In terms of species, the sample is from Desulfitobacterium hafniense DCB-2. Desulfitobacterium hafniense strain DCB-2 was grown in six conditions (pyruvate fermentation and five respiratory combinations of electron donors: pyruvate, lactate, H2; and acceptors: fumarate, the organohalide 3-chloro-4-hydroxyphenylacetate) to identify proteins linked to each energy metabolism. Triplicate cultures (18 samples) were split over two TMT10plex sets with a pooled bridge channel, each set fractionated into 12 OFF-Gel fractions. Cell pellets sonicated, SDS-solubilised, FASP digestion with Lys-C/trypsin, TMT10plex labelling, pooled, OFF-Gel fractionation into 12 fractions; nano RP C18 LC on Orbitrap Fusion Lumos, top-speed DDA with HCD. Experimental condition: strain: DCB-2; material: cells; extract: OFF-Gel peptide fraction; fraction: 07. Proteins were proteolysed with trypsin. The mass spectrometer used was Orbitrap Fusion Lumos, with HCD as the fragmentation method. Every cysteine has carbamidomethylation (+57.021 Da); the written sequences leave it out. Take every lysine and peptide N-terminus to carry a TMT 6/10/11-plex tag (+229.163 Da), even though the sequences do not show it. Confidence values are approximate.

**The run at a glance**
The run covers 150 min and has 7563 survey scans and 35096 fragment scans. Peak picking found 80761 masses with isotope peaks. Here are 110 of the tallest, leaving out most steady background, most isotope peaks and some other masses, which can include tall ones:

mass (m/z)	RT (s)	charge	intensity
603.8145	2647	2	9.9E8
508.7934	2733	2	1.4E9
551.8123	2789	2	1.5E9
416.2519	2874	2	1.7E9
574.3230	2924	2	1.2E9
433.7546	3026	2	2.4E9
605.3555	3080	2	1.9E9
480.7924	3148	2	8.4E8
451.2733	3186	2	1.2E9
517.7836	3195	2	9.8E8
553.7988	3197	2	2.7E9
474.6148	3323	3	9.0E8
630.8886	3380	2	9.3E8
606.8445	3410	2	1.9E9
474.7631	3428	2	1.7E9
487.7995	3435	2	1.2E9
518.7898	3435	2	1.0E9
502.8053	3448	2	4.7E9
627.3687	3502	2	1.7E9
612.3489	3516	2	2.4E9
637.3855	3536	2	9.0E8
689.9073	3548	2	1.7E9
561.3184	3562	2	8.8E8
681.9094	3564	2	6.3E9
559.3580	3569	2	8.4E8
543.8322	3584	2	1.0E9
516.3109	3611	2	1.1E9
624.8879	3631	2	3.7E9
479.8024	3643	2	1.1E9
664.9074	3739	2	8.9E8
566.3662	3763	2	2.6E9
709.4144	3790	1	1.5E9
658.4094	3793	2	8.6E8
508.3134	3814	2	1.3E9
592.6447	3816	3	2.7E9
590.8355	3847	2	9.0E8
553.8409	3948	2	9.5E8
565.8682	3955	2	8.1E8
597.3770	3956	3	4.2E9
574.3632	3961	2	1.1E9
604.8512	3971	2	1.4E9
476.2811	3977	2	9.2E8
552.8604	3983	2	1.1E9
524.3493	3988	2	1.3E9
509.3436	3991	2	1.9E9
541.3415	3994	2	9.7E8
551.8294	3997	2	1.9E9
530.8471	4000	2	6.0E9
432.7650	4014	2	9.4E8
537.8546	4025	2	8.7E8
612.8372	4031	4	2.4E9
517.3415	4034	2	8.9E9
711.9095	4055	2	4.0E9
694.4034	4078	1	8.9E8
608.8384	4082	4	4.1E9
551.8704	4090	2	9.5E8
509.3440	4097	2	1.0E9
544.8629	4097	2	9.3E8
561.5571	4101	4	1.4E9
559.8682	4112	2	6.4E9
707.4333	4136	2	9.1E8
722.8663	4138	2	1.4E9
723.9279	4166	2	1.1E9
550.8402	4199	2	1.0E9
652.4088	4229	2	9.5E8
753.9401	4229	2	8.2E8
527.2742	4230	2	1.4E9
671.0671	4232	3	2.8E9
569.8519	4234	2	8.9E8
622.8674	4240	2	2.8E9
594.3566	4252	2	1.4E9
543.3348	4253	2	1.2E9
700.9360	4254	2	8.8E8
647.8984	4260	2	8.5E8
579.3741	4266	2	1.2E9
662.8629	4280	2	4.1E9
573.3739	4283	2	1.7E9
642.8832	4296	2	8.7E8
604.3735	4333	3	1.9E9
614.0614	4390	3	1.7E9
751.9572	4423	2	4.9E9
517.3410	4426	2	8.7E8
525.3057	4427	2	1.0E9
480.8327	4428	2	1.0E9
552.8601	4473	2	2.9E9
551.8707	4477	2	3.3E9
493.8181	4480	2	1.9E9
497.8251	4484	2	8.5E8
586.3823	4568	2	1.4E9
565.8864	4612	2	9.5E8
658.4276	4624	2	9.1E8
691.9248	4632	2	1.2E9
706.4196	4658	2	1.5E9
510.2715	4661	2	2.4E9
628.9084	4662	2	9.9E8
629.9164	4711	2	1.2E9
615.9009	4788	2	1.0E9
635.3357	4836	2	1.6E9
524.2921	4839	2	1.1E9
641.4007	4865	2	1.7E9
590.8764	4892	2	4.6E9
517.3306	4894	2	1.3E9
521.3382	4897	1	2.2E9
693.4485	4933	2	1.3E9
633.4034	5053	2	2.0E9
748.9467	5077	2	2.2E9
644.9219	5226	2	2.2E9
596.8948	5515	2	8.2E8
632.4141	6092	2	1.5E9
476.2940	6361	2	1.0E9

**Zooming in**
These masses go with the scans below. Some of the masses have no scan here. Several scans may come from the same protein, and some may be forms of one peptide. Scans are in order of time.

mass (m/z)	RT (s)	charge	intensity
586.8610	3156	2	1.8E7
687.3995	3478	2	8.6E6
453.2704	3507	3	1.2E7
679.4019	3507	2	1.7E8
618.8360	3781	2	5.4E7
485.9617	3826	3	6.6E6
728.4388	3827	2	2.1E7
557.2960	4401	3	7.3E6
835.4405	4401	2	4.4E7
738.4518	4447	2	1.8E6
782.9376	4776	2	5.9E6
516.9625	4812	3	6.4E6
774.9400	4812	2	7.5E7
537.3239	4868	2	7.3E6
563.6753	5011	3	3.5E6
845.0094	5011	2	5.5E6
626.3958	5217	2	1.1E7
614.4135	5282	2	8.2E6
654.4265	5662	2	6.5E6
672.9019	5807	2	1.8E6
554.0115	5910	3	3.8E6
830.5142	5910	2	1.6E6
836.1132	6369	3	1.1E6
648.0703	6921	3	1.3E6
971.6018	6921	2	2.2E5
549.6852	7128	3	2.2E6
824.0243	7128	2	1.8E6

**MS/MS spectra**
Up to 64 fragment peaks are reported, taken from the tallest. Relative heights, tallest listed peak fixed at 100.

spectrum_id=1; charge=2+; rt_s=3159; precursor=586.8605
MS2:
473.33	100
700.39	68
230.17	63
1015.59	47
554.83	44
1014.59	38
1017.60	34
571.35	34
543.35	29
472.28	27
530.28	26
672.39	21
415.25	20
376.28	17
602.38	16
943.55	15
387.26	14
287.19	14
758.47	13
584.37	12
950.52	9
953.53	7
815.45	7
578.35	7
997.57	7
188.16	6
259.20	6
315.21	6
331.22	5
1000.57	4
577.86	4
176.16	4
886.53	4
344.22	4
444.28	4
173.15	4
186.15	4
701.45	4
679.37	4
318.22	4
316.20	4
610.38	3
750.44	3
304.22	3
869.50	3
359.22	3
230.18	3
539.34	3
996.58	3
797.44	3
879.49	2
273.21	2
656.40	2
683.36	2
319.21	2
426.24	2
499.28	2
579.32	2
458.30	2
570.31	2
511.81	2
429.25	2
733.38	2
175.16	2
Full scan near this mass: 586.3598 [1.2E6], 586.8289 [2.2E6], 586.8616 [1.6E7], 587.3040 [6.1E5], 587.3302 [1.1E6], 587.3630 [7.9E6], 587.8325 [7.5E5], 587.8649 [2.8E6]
Peptide matches:
* GQGVEPK | firm, 99%
What each peak is: 230.17 intact tag, 259.20 a1, 287.19 b1, 376.28 y1, 387.26 a2, 415.25 b2, 444.28 a3, 472.28 b3, 473.33 y2, 543.35 a4, 571.35 b4, 577.86 precursor-H2O²⁺, 578.35 precursor-NH3²⁺, 584.37 y3-H2O, 602.38 y3, 672.39 a5, 683.36 b5-NH3, 700.39 b5, 701.45 y4, 758.47 y5, 797.44 b6, 869.50 y6-NH3, 886.53 y6

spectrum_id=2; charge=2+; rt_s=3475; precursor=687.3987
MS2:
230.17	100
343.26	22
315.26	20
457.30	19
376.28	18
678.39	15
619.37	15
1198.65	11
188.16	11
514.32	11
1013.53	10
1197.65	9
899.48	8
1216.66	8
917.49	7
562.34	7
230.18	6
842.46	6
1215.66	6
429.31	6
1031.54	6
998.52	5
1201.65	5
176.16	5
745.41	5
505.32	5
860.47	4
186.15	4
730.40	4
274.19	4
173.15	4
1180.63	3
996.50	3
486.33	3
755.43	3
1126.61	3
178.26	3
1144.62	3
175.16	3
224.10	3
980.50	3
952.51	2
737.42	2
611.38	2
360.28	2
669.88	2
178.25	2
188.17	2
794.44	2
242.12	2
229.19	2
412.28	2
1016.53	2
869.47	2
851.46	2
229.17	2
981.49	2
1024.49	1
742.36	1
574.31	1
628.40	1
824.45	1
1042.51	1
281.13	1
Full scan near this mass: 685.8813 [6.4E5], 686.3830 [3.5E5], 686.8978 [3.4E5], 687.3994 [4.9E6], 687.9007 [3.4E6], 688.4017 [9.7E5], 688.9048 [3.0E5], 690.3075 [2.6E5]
Peptide matches:
* LNGP[+15.9949]QGGEK | fair, 70%
What each peak is: 230.17 intact tag, 242.12 internal-P[+15.9949]Q, 315.26 a1, 343.26 b1, 376.28 y1, 429.31 a2, 457.30 b2, 486.33 a3, 505.32 y2, 514.32 b3, 562.34 y3, 619.37 y4, 678.39 precursor-H2O²⁺, 730.40 y5-NH3, 737.42 b5-H2O, 755.43 b5, 794.44 b6-H2O, 842.46 y6-H2O, 851.46 b7-H2O, 860.47 y6, 869.47 b7, 899.48 y7-H2O, 917.49 y7, 980.50 b8-H2O, 981.49 b8-NH3, 998.52 b8, 1013.53 y8-H2O, 1031.54 y8

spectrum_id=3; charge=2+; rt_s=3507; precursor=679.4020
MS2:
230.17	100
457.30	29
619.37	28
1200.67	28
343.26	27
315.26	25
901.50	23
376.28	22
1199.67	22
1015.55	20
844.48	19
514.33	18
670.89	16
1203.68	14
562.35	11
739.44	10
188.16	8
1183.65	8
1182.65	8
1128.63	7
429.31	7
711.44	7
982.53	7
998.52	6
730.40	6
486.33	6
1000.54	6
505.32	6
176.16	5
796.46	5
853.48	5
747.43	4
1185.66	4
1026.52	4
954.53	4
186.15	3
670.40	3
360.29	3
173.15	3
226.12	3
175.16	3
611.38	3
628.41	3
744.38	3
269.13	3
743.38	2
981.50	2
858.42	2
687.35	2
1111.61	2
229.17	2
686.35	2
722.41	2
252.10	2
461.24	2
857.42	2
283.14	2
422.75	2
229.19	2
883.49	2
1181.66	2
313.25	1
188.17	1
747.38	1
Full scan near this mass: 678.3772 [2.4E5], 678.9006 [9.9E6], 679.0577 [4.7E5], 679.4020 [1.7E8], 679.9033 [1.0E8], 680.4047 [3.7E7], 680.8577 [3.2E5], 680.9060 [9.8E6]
Peptide matches:
* LNGPQGGEK | firm, 99%
What each peak is: 226.12 internal-PQ, 230.17 intact tag, 269.13 internal-NGP, 283.14 internal-GPQ, 315.26 a1, 343.26 b1, 376.28 y1, 422.75 y6²⁺, 429.31 a2, 457.30 b2, 486.33 a3, 505.32 y2, 514.33 b3, 562.35 y3, 611.38 b4, 619.37 y4, 670.40 precursor-H2O²⁺, 670.89 precursor-NH3²⁺, 711.44 a5, 722.41 b5-NH3, 730.40 y5-NH3, 739.44 b5, 747.43 y5, 796.46 b6, 844.48 y6, 853.48 b7, 883.49 y7-H2O, 901.50 y7, 954.53 a8, 982.53 b8, 998.52 y8-NH3, 1015.55 y8

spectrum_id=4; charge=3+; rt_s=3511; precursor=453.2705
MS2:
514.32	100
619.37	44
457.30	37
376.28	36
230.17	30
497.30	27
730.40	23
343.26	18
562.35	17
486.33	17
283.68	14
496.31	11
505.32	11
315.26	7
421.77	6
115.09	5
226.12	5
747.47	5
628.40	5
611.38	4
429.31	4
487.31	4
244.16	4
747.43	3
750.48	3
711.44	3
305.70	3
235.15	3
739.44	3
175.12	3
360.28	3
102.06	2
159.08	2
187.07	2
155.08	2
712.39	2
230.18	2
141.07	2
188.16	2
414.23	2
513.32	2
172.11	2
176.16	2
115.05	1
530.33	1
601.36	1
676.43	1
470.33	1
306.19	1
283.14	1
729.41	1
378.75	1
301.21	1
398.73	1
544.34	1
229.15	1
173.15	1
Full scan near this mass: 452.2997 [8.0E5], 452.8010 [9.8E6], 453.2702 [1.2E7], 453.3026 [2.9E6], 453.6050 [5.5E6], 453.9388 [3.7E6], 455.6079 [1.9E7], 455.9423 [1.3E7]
The same neutral mass as scan 3, at another charge and at about the same time. Shared peaks include scan 3's b3, b4, b5, y1, y2, y3, y4 and y5.
Peptide matches:
* LNGPQGGEK | firm, 99%
What each peak is: 102.06 imm E, 115.05 internal-GG, 155.08 internal-GP, 159.08 internal-GE-CO, 187.07 internal-GE, 226.12 internal-PQ, 230.17 intact tag, 244.16 y2-H2O²⁺, 283.14 internal-GPQ, 315.26 a1, 343.26 b1, 376.28 y1, 414.23 y6-NH3²⁺, 429.31 a2, 457.30 b2, 486.33 a3, 487.31 y2-H2O, 496.31 b3-H2O, 497.30 b3-NH3, 505.32 y2, 514.32 b3, 544.34 y3-H2O, 562.35 y3, 601.36 y4-H2O, 611.38 b4, 619.37 y4, 711.44 a5, 729.41 y5-H2O, 730.40 y5-NH3, 739.44 b5, 747.43 y5

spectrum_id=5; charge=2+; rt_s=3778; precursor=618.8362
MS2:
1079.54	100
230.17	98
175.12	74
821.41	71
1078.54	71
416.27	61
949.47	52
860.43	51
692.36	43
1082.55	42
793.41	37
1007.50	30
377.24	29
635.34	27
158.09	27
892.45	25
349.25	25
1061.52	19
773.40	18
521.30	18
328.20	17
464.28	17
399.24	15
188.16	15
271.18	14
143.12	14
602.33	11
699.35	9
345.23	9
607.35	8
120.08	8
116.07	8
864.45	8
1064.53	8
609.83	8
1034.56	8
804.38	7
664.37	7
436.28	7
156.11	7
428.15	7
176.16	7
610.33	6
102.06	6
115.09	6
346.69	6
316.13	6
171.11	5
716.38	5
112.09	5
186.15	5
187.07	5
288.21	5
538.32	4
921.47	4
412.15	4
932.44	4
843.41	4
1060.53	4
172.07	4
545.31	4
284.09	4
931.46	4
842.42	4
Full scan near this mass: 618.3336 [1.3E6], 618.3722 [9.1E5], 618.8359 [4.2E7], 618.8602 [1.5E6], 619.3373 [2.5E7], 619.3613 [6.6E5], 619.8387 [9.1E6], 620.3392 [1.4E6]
Peptide matches:
* FSGNGEAGLR | firm, 99%
What each peak is: 102.06 imm E, 112.09 imm R-NH3, 120.08 imm F, 143.12 internal-GL-CO, 158.09 y1-NH3, 171.11 internal-GL, 172.07 internal-GN, 175.12 y1, 187.07 internal-GE, 230.17 intact tag, 271.18 y2-NH3, 288.21 y2, 316.13 internal-SGNG, 328.20 y3-NH3, 345.23 y3, 349.25 a1, 377.24 b1, 399.24 y4-NH3, 416.27 y4, 436.28 a2, 464.28 b2, 521.30 b3, 545.31 y5, 602.33 y6, 607.35 a4, 609.83 precursor-H2O²⁺, 610.33 precursor-NH3²⁺, 635.34 b4, 664.37 a5, 692.36 b5, 699.35 y7-NH3, 716.38 y7, 773.40 y8, 793.41 a6, 804.38 b6-NH3, 821.41 b6, 842.42 y9-H2O, 843.41 y9-NH3, 860.43 y9, 864.45 a7, 892.45 b7, 921.47 a8, 931.46 b8-H2O, 932.44 b8-NH3, 949.47 b8

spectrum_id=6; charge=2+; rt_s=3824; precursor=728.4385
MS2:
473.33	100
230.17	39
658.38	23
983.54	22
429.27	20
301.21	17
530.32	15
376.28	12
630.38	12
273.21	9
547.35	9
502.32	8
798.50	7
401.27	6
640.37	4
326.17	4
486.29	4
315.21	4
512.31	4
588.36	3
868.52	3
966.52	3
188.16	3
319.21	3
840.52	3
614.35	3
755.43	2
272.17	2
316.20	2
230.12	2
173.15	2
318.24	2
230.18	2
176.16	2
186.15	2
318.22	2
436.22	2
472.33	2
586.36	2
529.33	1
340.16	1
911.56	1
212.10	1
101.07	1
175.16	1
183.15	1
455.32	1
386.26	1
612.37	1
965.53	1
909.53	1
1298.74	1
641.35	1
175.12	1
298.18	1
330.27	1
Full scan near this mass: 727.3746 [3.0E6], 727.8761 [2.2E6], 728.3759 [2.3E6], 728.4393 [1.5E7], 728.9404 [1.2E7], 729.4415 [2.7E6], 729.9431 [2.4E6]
Peptide matches:
* AQTQPLDPK | firm, 99%
What each peak is: 101.07 imm Q, 212.10 internal-QT-H2O, 230.12 internal-QT, 230.17 intact tag, 273.21 a1, 301.21 b1, 326.17 internal-PLD, 376.28 y1, 401.27 a2, 429.27 b2, 455.32 y2-H2O, 473.33 y2, 502.32 a3, 512.31 b3-H2O, 530.32 b3, 588.36 y3, 630.38 a4, 640.37 b4-H2O, 641.35 b4-NH3, 658.38 b4, 755.43 b5, 798.50 y5, 840.52 a6, 868.52 b6, 909.53 y6-NH3, 965.53 b7-H2O, 966.52 b7-NH3, 983.54 b7

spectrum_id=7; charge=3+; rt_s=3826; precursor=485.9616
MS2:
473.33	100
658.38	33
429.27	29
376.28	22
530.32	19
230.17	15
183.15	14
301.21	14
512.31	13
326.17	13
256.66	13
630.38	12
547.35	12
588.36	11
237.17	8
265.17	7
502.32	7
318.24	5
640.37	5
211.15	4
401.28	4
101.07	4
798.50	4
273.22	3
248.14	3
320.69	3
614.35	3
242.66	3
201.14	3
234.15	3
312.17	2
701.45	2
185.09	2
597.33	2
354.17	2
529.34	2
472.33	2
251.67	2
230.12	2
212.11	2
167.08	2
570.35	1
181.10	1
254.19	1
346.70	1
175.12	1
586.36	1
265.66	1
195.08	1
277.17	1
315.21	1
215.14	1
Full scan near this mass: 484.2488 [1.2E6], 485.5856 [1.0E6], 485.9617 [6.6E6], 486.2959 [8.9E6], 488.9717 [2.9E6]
The same neutral mass as scan 6, in a different charge state and at about the same time. Shared peaks include scan 6's b1, b2, b3, b4, y1, y2, y3 and y5.
Peptide matches:
* AQTQPLDPK | firm, 99%
What each peak is: 101.07 imm Q, 183.15 internal-PL-CO, 211.15 internal-PL, 212.11 internal-QT-H2O, 230.12 internal-QT, 230.17 intact tag, 237.17 y2²⁺, 273.22 a1, 301.21 b1, 326.17 internal-PLD, 376.28 y1, 401.28 a2, 429.27 b2, 473.33 y2, 502.32 a3, 512.31 b3-H2O, 530.32 b3, 570.35 y3-H2O, 588.36 y3, 630.38 a4, 640.37 b4-H2O, 658.38 b4, 701.45 y4, 798.50 y5

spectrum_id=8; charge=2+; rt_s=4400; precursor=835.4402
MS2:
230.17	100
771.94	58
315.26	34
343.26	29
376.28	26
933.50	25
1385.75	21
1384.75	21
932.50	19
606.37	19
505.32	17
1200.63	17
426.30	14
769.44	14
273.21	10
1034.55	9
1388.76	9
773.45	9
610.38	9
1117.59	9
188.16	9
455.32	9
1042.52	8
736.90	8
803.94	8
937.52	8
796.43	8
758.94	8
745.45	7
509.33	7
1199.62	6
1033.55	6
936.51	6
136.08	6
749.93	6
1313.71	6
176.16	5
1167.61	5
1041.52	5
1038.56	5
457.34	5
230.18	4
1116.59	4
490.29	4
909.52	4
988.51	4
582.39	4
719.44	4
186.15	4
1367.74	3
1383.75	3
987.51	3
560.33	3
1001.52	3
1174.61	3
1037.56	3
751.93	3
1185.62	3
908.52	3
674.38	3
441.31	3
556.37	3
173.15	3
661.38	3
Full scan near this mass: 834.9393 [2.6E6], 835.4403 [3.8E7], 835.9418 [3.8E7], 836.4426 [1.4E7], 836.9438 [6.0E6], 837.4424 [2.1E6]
Peptide matches:
* LM[+15.9949]M[+15.9949]TYYTEK | firm, 99%
What each peak is: 136.08 imm Y, 230.17 intact tag, 315.26 a1, 343.26 b1, 376.28 y1, 426.30 b2-CH4SO, 490.29 b2, 505.32 y2, 606.37 y3, 674.38 b4-CH4SO, 769.44 y4, 932.50 y5, 1033.55 y6, 1116.59 y7-CH4SO

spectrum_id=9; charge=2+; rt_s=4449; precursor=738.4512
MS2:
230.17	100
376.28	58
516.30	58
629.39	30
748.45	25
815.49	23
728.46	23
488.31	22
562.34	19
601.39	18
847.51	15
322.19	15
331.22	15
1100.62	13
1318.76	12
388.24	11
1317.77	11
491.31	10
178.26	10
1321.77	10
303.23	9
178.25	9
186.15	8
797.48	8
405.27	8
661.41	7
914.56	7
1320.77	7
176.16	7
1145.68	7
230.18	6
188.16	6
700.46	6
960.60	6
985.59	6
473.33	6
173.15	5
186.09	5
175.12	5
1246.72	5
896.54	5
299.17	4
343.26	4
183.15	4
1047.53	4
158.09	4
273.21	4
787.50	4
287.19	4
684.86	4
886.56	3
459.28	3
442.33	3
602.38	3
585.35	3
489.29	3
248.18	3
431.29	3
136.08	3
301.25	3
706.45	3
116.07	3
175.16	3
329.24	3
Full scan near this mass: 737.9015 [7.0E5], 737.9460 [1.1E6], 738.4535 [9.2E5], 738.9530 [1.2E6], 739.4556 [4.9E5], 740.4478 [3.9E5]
Peptide matches:
* TGQIVSVADK | firm, 99%
What each peak is: 158.09 internal-GQ-CO, 186.09 internal-GQ, 230.17 intact tag, 299.17 internal-GQI, 303.23 a1, 331.22 b1, 376.28 y1, 388.24 b2, 488.31 a3, 491.31 y2, 516.30 b3, 562.34 y3, 601.39 a4, 629.39 b4, 661.41 y4, 700.46 a5, 728.46 b5, 748.45 y5, 787.50 a6, 797.48 b6-H2O, 815.49 b6, 847.51 y6, 886.56 a7, 896.54 b7-H2O, 914.56 b7, 960.60 y7, 985.59 b8, 1100.62 b9, 1145.68 y9

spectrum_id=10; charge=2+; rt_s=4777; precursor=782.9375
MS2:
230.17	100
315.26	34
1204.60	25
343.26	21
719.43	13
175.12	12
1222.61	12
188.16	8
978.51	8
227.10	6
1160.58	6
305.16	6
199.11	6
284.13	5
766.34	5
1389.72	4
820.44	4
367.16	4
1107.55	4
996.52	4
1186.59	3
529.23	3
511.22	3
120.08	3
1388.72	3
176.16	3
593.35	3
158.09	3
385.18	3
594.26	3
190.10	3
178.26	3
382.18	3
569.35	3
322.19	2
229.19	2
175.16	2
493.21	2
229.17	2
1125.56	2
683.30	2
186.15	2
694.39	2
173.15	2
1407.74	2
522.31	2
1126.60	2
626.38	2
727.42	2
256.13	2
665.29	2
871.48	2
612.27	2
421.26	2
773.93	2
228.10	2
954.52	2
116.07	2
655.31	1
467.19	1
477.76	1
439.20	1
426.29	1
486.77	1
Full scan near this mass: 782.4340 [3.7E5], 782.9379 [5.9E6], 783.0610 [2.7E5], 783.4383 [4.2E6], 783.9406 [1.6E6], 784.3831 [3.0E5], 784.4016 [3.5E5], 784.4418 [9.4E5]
Peptide matches: unidentified

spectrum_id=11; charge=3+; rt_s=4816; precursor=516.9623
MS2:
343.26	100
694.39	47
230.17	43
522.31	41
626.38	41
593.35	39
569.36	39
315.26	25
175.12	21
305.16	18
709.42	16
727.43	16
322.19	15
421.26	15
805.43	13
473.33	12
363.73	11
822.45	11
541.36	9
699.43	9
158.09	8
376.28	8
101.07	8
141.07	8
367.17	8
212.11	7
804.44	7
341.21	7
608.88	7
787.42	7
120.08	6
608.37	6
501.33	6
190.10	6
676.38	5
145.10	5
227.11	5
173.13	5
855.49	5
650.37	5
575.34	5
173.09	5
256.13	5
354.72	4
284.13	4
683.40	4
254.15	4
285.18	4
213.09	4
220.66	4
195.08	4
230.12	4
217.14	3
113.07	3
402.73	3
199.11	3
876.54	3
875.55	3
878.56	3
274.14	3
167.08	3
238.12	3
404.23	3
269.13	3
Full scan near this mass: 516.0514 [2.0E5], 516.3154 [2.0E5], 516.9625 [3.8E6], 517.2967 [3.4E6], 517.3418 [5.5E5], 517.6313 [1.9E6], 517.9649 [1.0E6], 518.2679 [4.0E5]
Peptide matches:
* IPEGTQTATVFR | firm, 99%
What each peak is: 101.07 imm Q, 120.08 imm F, 145.10 internal-TA-CO, 158.09 y1-NH3, 173.09 internal-TA, 175.12 y1, 199.11 internal-PE-CO, 212.11 internal-TQ-H2O, 227.11 internal-PE, 230.12 internal-TQ, 230.17 intact tag, 256.13 internal-TAT-H2O, 274.14 internal-TAT, 284.13 internal-PEG, 305.16 y2-NH3, 315.26 a1, 322.19 y2, 343.26 b1, 402.73 y7-H2O²⁺, 404.23 y3-NH3, 421.26 y3, 522.31 y4, 541.36 a3, 569.36 b3, 575.34 y5-H2O, 593.35 y5, 608.37 b4-H2O, 626.38 b4, 676.38 y6-H2O, 694.39 y6, 699.43 a5, 709.42 b5-H2O, 727.43 b5, 804.44 y7-H2O, 805.43 y7-NH3, 822.45 y7, 855.49 b6

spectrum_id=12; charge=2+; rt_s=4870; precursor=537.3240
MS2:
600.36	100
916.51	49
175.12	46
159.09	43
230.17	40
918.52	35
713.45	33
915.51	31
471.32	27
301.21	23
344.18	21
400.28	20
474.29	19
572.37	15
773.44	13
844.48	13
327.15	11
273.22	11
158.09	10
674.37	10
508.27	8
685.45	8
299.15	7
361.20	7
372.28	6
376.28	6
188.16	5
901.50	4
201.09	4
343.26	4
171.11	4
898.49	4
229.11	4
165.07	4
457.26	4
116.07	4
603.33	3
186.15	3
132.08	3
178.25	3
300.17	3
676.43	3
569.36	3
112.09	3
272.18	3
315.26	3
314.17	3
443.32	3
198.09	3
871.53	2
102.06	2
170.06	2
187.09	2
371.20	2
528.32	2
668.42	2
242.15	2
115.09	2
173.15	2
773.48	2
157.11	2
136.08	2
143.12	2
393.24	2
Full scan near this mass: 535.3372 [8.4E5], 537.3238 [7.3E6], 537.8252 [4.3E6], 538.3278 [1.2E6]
Peptide matches:
* AGLELWR | good, 95%
What each peak is: 102.06 imm E, 112.09 imm R-NH3, 143.12 internal-GL-CO, 157.11 y1-H2O, 158.09 y1-NH3, 159.09 imm W, 171.11 internal-GL, 175.12 y1, 230.17 intact tag, 272.18 internal-LW-CO, 273.22 a1, 300.17 internal-LW, 301.21 b1, 344.18 y2-NH3, 361.20 y2, 443.32 a3, 457.26 y3-NH3, 471.32 b3, 474.29 y3, 528.32 precursor-H2O²⁺, 572.37 a4, 600.36 b4, 603.33 y4, 685.45 a5, 713.45 b5, 773.44 y6

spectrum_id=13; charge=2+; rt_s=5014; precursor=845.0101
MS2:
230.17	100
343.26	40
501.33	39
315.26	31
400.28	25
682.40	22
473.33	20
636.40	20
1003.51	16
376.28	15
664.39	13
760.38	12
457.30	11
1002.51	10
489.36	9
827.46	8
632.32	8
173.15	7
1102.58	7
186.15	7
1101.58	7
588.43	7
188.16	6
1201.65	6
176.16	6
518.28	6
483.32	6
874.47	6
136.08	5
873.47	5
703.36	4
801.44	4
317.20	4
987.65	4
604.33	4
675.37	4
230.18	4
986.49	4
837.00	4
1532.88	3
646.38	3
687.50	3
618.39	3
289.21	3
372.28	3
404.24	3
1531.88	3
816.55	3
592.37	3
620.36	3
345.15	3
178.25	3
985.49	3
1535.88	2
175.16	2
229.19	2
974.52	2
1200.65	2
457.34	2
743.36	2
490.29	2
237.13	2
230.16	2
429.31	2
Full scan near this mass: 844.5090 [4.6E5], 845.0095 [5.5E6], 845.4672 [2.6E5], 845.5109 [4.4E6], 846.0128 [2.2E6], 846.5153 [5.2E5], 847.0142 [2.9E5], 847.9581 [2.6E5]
Peptide matches:
* SSNNAGIEVVIK | firm, 99%
What each peak is: 230.17 intact tag, 289.21 a1, 317.20 b1, 376.28 y1, 404.24 b2, 489.36 y2, 490.29 a3, 518.28 b3, 588.43 y3, 604.33 a4, 632.32 b4, 675.37 a5, 687.50 y4, 703.36 b5, 743.36 b6-NH3, 760.38 b6, 816.55 y5, 873.47 b7, 974.52 a8, 985.49 b8-NH3, 1002.51 b8, 1101.58 b9, 1102.58 b9+i, 1200.65 b10

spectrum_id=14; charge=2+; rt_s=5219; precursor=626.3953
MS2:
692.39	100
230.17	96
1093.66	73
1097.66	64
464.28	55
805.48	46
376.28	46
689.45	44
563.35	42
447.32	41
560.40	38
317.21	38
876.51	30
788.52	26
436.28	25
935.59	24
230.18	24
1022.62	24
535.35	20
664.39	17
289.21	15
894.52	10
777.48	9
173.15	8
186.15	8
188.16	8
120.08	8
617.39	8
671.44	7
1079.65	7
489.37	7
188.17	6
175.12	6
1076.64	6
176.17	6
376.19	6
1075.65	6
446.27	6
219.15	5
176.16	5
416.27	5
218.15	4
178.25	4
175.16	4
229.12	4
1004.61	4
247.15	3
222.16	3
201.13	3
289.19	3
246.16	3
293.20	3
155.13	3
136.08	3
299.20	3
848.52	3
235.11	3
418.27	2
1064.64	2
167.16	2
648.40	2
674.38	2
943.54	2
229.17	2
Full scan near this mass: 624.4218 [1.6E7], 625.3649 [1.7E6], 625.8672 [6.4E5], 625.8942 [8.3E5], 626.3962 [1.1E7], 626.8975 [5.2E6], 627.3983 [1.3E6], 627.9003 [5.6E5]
Peptide matches:
* SFVELAK | firm, 99%
What each peak is: 120.08 imm F, 201.13 internal-VE-CO, 219.15 internal-FV-CO, 229.12 internal-VE, 230.17 intact tag, 247.15 internal-FV, 289.21 a1, 317.21 b1, 376.19 internal-FVE, 376.28 y1, 436.28 a2, 446.27 b2-H2O, 447.32 y2, 464.28 b2, 535.35 a3, 560.40 y3, 563.35 b3, 617.39 precursor-H2O²⁺, 664.39 a4, 671.44 y4-H2O, 674.38 b4-H2O, 689.45 y4, 692.39 b4, 777.48 a5, 788.52 y5, 805.48 b5, 848.52 a6, 876.51 b6, 935.59 y6

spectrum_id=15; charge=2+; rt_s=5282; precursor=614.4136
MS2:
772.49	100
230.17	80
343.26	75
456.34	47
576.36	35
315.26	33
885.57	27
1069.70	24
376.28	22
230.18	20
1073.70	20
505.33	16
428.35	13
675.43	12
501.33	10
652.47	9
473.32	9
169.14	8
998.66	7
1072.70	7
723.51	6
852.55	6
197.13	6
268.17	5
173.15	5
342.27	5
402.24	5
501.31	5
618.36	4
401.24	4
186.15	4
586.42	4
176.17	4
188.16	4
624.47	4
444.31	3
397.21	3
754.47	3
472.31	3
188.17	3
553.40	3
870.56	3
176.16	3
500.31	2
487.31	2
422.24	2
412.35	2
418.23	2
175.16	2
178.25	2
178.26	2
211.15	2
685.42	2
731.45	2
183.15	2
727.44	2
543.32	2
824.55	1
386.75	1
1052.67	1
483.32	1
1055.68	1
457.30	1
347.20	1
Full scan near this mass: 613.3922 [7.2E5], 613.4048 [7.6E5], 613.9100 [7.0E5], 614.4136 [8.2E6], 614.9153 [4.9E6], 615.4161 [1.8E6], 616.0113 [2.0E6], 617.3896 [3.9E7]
Peptide matches:
* LLPVAEK | firm, 99%
What each peak is: 169.14 internal-PV-CO, 183.15 internal-LP-CO, 197.13 internal-PV, 211.15 internal-LP, 230.17 intact tag, 268.17 internal-PVA, 315.26 a1, 343.26 b1, 376.28 y1, 386.75 y5²⁺, 397.21 internal-PVAE, 428.35 a2, 456.34 b2, 487.31 y2-H2O, 505.33 y2, 553.40 b3, 576.36 y3, 624.47 a4, 652.47 b4, 675.43 y4, 723.51 b5, 754.47 y5-H2O, 772.49 y5, 824.55 a6, 852.55 b6, 885.57 y6

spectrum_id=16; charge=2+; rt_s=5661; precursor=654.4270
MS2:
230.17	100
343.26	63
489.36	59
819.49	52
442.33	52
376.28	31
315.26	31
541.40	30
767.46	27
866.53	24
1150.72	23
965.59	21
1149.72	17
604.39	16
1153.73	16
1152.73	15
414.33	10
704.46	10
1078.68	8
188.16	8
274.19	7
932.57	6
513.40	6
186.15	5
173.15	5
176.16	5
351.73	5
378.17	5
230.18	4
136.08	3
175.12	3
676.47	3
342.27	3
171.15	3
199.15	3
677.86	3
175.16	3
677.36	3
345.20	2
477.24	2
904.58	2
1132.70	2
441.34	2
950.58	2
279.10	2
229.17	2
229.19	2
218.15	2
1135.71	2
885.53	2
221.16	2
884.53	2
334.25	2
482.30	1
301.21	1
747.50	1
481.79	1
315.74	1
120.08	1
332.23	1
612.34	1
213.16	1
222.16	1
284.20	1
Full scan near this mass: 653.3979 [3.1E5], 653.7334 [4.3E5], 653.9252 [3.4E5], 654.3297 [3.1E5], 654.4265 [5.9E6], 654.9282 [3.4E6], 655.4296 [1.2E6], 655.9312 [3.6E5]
Peptide matches:
* LVVYDIK | firm, 99%
What each peak is: 136.08 imm Y, 171.15 internal-VV-CO, 199.15 internal-VV, 230.17 intact tag, 279.10 internal-YD, 315.26 a1, 343.26 b1, 376.28 y1, 378.17 internal-VYD, 414.33 a2, 442.33 b2, 477.24 internal-VVYD, 489.36 y2, 513.40 a3, 541.40 b3, 604.39 y3, 676.47 a4, 704.46 b4, 767.46 y4, 819.49 b5, 866.53 y5, 904.58 a6, 932.57 b6, 965.59 y6

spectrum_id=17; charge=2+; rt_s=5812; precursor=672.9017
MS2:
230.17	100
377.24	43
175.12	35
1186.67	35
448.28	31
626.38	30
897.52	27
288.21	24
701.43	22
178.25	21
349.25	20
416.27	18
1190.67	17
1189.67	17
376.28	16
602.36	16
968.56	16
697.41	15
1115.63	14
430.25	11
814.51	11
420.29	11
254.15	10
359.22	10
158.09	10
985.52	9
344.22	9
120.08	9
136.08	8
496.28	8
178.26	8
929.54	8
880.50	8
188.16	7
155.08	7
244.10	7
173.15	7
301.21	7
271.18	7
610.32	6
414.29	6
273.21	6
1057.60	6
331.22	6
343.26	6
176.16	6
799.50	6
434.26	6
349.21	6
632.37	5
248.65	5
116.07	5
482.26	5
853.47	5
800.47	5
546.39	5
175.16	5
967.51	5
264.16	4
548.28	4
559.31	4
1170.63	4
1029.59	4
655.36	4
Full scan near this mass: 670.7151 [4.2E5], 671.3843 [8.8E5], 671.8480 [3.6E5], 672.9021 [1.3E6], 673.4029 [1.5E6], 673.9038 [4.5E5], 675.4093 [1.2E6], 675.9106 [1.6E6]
Peptide matches:
* FAPGVLN[+0.9840]QLR | firm, 98%
What each peak is: 120.08 imm F, 158.09 y1-NH3, 175.12 y1, 230.17 intact tag, 254.15 internal-PGV, 271.18 y2-NH3, 288.21 y2, 349.25 a1, 377.24 b1, 416.27 y3, 420.29 a2, 448.28 b2, 482.26 internal-PGVLN[+0.9840], 602.36 b4, 610.32 internal-PGVLN[+0.9840]Q, 701.43 b5, 800.47 y7, 814.51 b6, 880.50 y8-NH3, 897.52 y8, 929.54 b7, 968.56 y9, 1057.60 b8

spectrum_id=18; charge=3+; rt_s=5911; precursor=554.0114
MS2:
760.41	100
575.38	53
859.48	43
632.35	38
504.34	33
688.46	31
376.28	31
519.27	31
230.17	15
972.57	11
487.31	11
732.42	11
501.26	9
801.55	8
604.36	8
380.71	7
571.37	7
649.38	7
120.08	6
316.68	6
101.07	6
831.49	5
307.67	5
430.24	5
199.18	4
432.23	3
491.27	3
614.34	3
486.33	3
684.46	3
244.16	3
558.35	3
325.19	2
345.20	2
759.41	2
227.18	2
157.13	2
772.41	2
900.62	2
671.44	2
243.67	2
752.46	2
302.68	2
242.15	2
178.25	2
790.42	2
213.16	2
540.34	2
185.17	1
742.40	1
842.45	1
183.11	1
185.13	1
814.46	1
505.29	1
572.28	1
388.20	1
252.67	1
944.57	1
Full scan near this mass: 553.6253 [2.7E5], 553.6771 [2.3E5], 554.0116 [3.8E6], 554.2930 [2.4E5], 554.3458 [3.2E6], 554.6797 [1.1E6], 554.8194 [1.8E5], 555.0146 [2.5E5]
Peptide matches:
* DSSLQVLLAQK | firm, 99%
What each peak is: 101.07 imm Q, 157.13 internal-LA-CO, 185.13 internal-LA, 185.17 internal-VL-CO, 199.18 internal-LL-CO, 213.16 internal-VL, 227.18 internal-LL, 230.17 intact tag, 242.15 internal-LQ, 244.16 y2-NH3²⁺, 252.67 y2²⁺, 345.20 b1, 376.28 y1, 432.23 b2, 486.33 y2-H2O, 487.31 y2-NH3, 491.27 a3, 501.26 b3-H2O, 504.34 y2, 519.27 b3, 558.35 y3-NH3, 575.38 y3, 604.36 a4, 614.34 b4-H2O, 632.35 b4, 671.44 y4-NH3, 688.46 y4, 732.42 a5, 742.40 b5-H2O, 760.41 b5, 801.55 y5, 831.49 a6, 842.45 b6-NH3, 859.48 b6, 900.62 y6, 944.57 a7, 972.57 b7

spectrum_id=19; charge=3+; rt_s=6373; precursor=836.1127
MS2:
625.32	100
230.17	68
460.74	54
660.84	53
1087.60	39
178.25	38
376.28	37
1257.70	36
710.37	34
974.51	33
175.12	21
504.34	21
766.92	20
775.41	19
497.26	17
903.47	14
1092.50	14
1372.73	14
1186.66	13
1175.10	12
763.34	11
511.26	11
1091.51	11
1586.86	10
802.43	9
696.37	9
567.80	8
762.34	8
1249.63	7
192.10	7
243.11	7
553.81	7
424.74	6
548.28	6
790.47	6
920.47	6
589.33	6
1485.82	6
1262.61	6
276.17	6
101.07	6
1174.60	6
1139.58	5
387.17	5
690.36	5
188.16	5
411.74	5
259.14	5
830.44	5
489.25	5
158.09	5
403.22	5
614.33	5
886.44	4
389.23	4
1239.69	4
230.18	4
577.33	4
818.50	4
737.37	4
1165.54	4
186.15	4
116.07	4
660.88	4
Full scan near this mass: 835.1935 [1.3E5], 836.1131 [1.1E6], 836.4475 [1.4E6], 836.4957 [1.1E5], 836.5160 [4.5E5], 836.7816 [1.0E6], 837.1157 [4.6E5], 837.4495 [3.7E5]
Peptide matches:
* QGARYDTLDAVLAQGSNQITR | good, 90%
What each peak is: 101.07 imm Q, 158.09 y1-NH3, 175.12 y1, 230.17 intact tag, 243.11 internal-NQ, 259.14 y2-NH3, 276.17 y2, 387.17 internal-QGSN, 403.22 b5²⁺, 460.74 b6²⁺, 511.26 b7²⁺, 567.80 b8²⁺, 614.33 y5-NH3, 625.32 b9²⁺, 660.84 b10²⁺, 710.37 b11²⁺, 766.92 b12²⁺, 775.41 y7, 802.43 b13²⁺, 830.44 precursor-NH3³⁺, 886.44 y8-NH3, 903.47 y8, 920.47 b6, 974.51 y9, 1087.60 y10, 1186.66 y11, 1239.69 y12-H2O, 1249.63 b9, 1257.70 y12, 1372.73 y13, 1485.82 y14, 1586.86 y15

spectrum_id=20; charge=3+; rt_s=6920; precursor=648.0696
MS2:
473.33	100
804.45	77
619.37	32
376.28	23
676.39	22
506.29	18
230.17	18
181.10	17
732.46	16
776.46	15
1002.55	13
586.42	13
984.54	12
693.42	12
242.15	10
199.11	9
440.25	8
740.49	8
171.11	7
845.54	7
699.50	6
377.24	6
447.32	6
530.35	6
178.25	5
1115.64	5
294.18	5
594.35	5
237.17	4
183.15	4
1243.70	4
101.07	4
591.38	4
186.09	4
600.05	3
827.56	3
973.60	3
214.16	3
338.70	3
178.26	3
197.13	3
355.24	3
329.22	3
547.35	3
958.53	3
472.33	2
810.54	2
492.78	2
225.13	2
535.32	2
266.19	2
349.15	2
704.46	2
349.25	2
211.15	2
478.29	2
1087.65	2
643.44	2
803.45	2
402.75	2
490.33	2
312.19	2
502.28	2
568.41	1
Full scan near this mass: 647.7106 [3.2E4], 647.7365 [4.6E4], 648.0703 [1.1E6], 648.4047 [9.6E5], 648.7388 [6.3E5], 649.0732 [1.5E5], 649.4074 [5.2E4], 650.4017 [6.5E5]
Peptide matches:
* FELGQPTLQLLPK | firm, 99%
What each peak is: 101.07 imm Q, 171.11 internal-LG, 181.10 internal-PT-H2O, 183.15 internal-LP-CO, 186.09 internal-GQ, 199.11 internal-PT, 211.15 internal-LP, 214.16 internal-LQ-CO, 230.17 intact tag, 237.17 y2²⁺, 242.15 internal-LQ, 294.18 internal-PTL-H2O, 312.19 internal-PTL, 349.25 a1, 355.24 internal-LQL, 376.28 y1, 377.24 b1, 440.25 internal-QPTL, 473.33 y2, 478.29 a2, 506.29 b2, 568.41 y3-H2O, 586.42 y3, 591.38 a3, 619.37 b3, 676.39 b4, 699.50 y4, 776.46 a5, 804.45 b5, 810.54 y5-NH3, 827.56 y5, 984.54 b7-H2O, 1002.55 b7, 1087.65 a8, 1115.64 b8, 1243.70 b9

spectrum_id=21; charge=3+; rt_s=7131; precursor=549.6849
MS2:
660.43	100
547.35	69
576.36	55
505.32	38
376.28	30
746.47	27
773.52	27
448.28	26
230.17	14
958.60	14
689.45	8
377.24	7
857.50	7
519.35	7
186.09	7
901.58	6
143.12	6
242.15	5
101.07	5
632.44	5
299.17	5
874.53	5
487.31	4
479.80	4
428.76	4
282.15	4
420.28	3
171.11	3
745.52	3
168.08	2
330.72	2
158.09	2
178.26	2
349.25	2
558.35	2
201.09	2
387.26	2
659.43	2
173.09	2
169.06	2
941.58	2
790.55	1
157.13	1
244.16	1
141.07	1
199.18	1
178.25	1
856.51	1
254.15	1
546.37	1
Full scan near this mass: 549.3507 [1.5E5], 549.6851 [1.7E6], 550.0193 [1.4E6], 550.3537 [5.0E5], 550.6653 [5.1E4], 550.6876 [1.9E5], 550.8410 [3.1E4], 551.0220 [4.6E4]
Peptide matches:
* FAVLIQGLAEK | firm, 99%
What each peak is: 101.07 imm Q, 143.12 internal-AV-CO, 158.09 internal-QG-CO, 171.11 internal-AV, 173.09 internal-AE-CO, 186.09 internal-QG, 201.09 internal-AE, 230.17 intact tag, 242.15 internal-IQ, 244.16 y2-H2O²⁺, 299.17 internal-IQG, 349.25 a1, 376.28 y1, 377.24 b1, 420.28 a2, 428.76 y6-H2O²⁺, 448.28 b2, 487.31 y2-H2O, 505.32 y2, 519.35 a3, 547.35 b3, 558.35 y3-H2O, 576.36 y3, 632.44 a4, 660.43 b4, 689.45 y4, 745.52 a5, 746.47 y5, 773.52 b5, 856.51 y6-H2O, 857.50 y6-NH3, 874.53 y6, 901.58 b6, 941.58 b7-NH3, 958.60 b7

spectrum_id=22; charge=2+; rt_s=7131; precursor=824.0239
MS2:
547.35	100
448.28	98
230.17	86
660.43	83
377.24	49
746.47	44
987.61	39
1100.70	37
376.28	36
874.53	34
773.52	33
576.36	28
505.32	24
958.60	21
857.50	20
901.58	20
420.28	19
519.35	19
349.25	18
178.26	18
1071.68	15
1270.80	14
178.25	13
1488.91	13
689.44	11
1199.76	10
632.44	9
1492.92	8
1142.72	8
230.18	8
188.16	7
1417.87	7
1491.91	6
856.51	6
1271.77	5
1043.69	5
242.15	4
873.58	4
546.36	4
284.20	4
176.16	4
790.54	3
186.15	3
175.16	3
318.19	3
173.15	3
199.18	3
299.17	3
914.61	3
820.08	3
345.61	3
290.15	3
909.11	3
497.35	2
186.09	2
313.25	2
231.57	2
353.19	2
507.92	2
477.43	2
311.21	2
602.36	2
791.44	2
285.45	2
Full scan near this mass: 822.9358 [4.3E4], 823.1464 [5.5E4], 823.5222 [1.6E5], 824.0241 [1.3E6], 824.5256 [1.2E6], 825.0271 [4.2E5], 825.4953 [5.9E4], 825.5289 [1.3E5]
The same neutral mass as scan 21, in a different charge state and at about the same time. Recurring here: that scan's b6, b7, y1, y2, y3, y4, y5 and y6.
Peptide matches:
* FAVLIQGLAEK | firm, 99%
What each peak is: 186.09 internal-QG, 230.17 intact tag, 242.15 internal-IQ, 284.20 internal-AVL, 299.17 internal-IQG, 349.25 a1, 376.28 y1, 377.24 b1, 420.28 a2, 448.28 b2, 505.32 y2, 519.35 a3, 547.35 b3, 576.36 y3, 632.44 a4, 660.43 b4, 689.44 y4, 746.47 y5, 773.52 b5, 856.51 y6-H2O, 857.50 y6-NH3, 873.58 a6, 874.53 y6, 901.58 b6, 958.60 b7, 987.61 y7, 1043.69 a8, 1071.68 b8, 1100.70 y8, 1142.72 b9, 1199.76 y9, 1270.80 y10, 1271.77 b10

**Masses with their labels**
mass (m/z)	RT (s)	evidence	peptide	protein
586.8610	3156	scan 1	GQGVEPK	glyS
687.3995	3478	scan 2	LNGP[+15.9949]QGGEK (uncertain)	iscS, if the peptide is right
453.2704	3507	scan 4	LNGPQGGEK	iscS
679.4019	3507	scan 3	LNGPQGGEK	iscS
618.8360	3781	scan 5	FSGNGEAGLR	dnaJ
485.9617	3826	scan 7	AQTQPLDPK	glyS
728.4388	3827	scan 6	AQTQPLDPK	glyS
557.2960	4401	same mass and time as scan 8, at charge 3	LM[+15.9949]M[+15.9949]TYYTEK	iscS
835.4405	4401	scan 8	LM[+15.9949]M[+15.9949]TYYTEK	iscS
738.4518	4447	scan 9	TGQIVSVADK	glyS
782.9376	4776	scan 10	unlabelled	-
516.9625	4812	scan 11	IPEGTQTATVFR	dnaJ
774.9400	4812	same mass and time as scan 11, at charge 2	IPEGTQTATVFR	dnaJ
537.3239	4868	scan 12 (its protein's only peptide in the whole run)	AGLELWR	Uncharacterized protein (B8FY66) (rests on one peptide)
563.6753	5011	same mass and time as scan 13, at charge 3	SSNNAGIEVVIK	Uncharacterized protein (B8FRR3)
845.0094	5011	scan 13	SSNNAGIEVVIK	Uncharacterized protein (B8FRR3)
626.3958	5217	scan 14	SFVELAK	Carbon monoxide dehydrogenase (B8FRP8)
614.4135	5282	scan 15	LLPVAEK	Carbon monoxide dehydrogenase (B8FRP8)
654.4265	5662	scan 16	LVVYDIK	Uncharacterized protein (B8FRR3)
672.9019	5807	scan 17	FAPGVLN[+0.9840]QLR	glyS
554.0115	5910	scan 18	DSSLQVLLAQK	ParB-like partition protein (B8G0K9)
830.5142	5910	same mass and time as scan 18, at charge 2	DSSLQVLLAQK	ParB-like partition protein (B8G0K9)
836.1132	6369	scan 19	QGARYDTLDAVLAQGSNQITR	glyS
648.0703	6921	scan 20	FELGQPTLQLLPK	glyS
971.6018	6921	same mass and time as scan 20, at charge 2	FELGQPTLQLLPK	glyS
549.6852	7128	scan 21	FAVLIQGLAEK	glyS
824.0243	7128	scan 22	FAVLIQGLAEK	glyS

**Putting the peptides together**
- Scans 1, 6, 7, 9, 17, 19, 20, 21 and 22: 7 peptides of Glycine--tRNA ligase beta subunit (glyS, B8FUJ0). These scans cover residues 18-27, 53-63, 96-102, 120-132, 448-457, 543-563 and 597-605 of its 690 residues.
- Scans 3, 4 and 8: 2 peptides of Cysteine desulfurase IscS (iscS, B8FQR1). These scans cover residues 21-29 and 284-292 of its 400 residues. Scan 2 may belong here too.
- Scans 5 and 11: 2 peptides of Chaperone protein DnaJ (dnaJ, B8FUN3). These scans cover residues 232-241 and 297-308 of its 377 residues.
- Scans 13 and 16: 2 peptides of Uncharacterized protein (Dhaf_3807, B8FRR3). These scans cover residues 154-165 and 290-296 of its 342 residues.
- Scans 14 and 15: 2 peptides of Carbon monoxide dehydrogenase (Dhaf_3792, B8FRP8). These scans cover residues 14-20 and 457-463 of its 635 residues.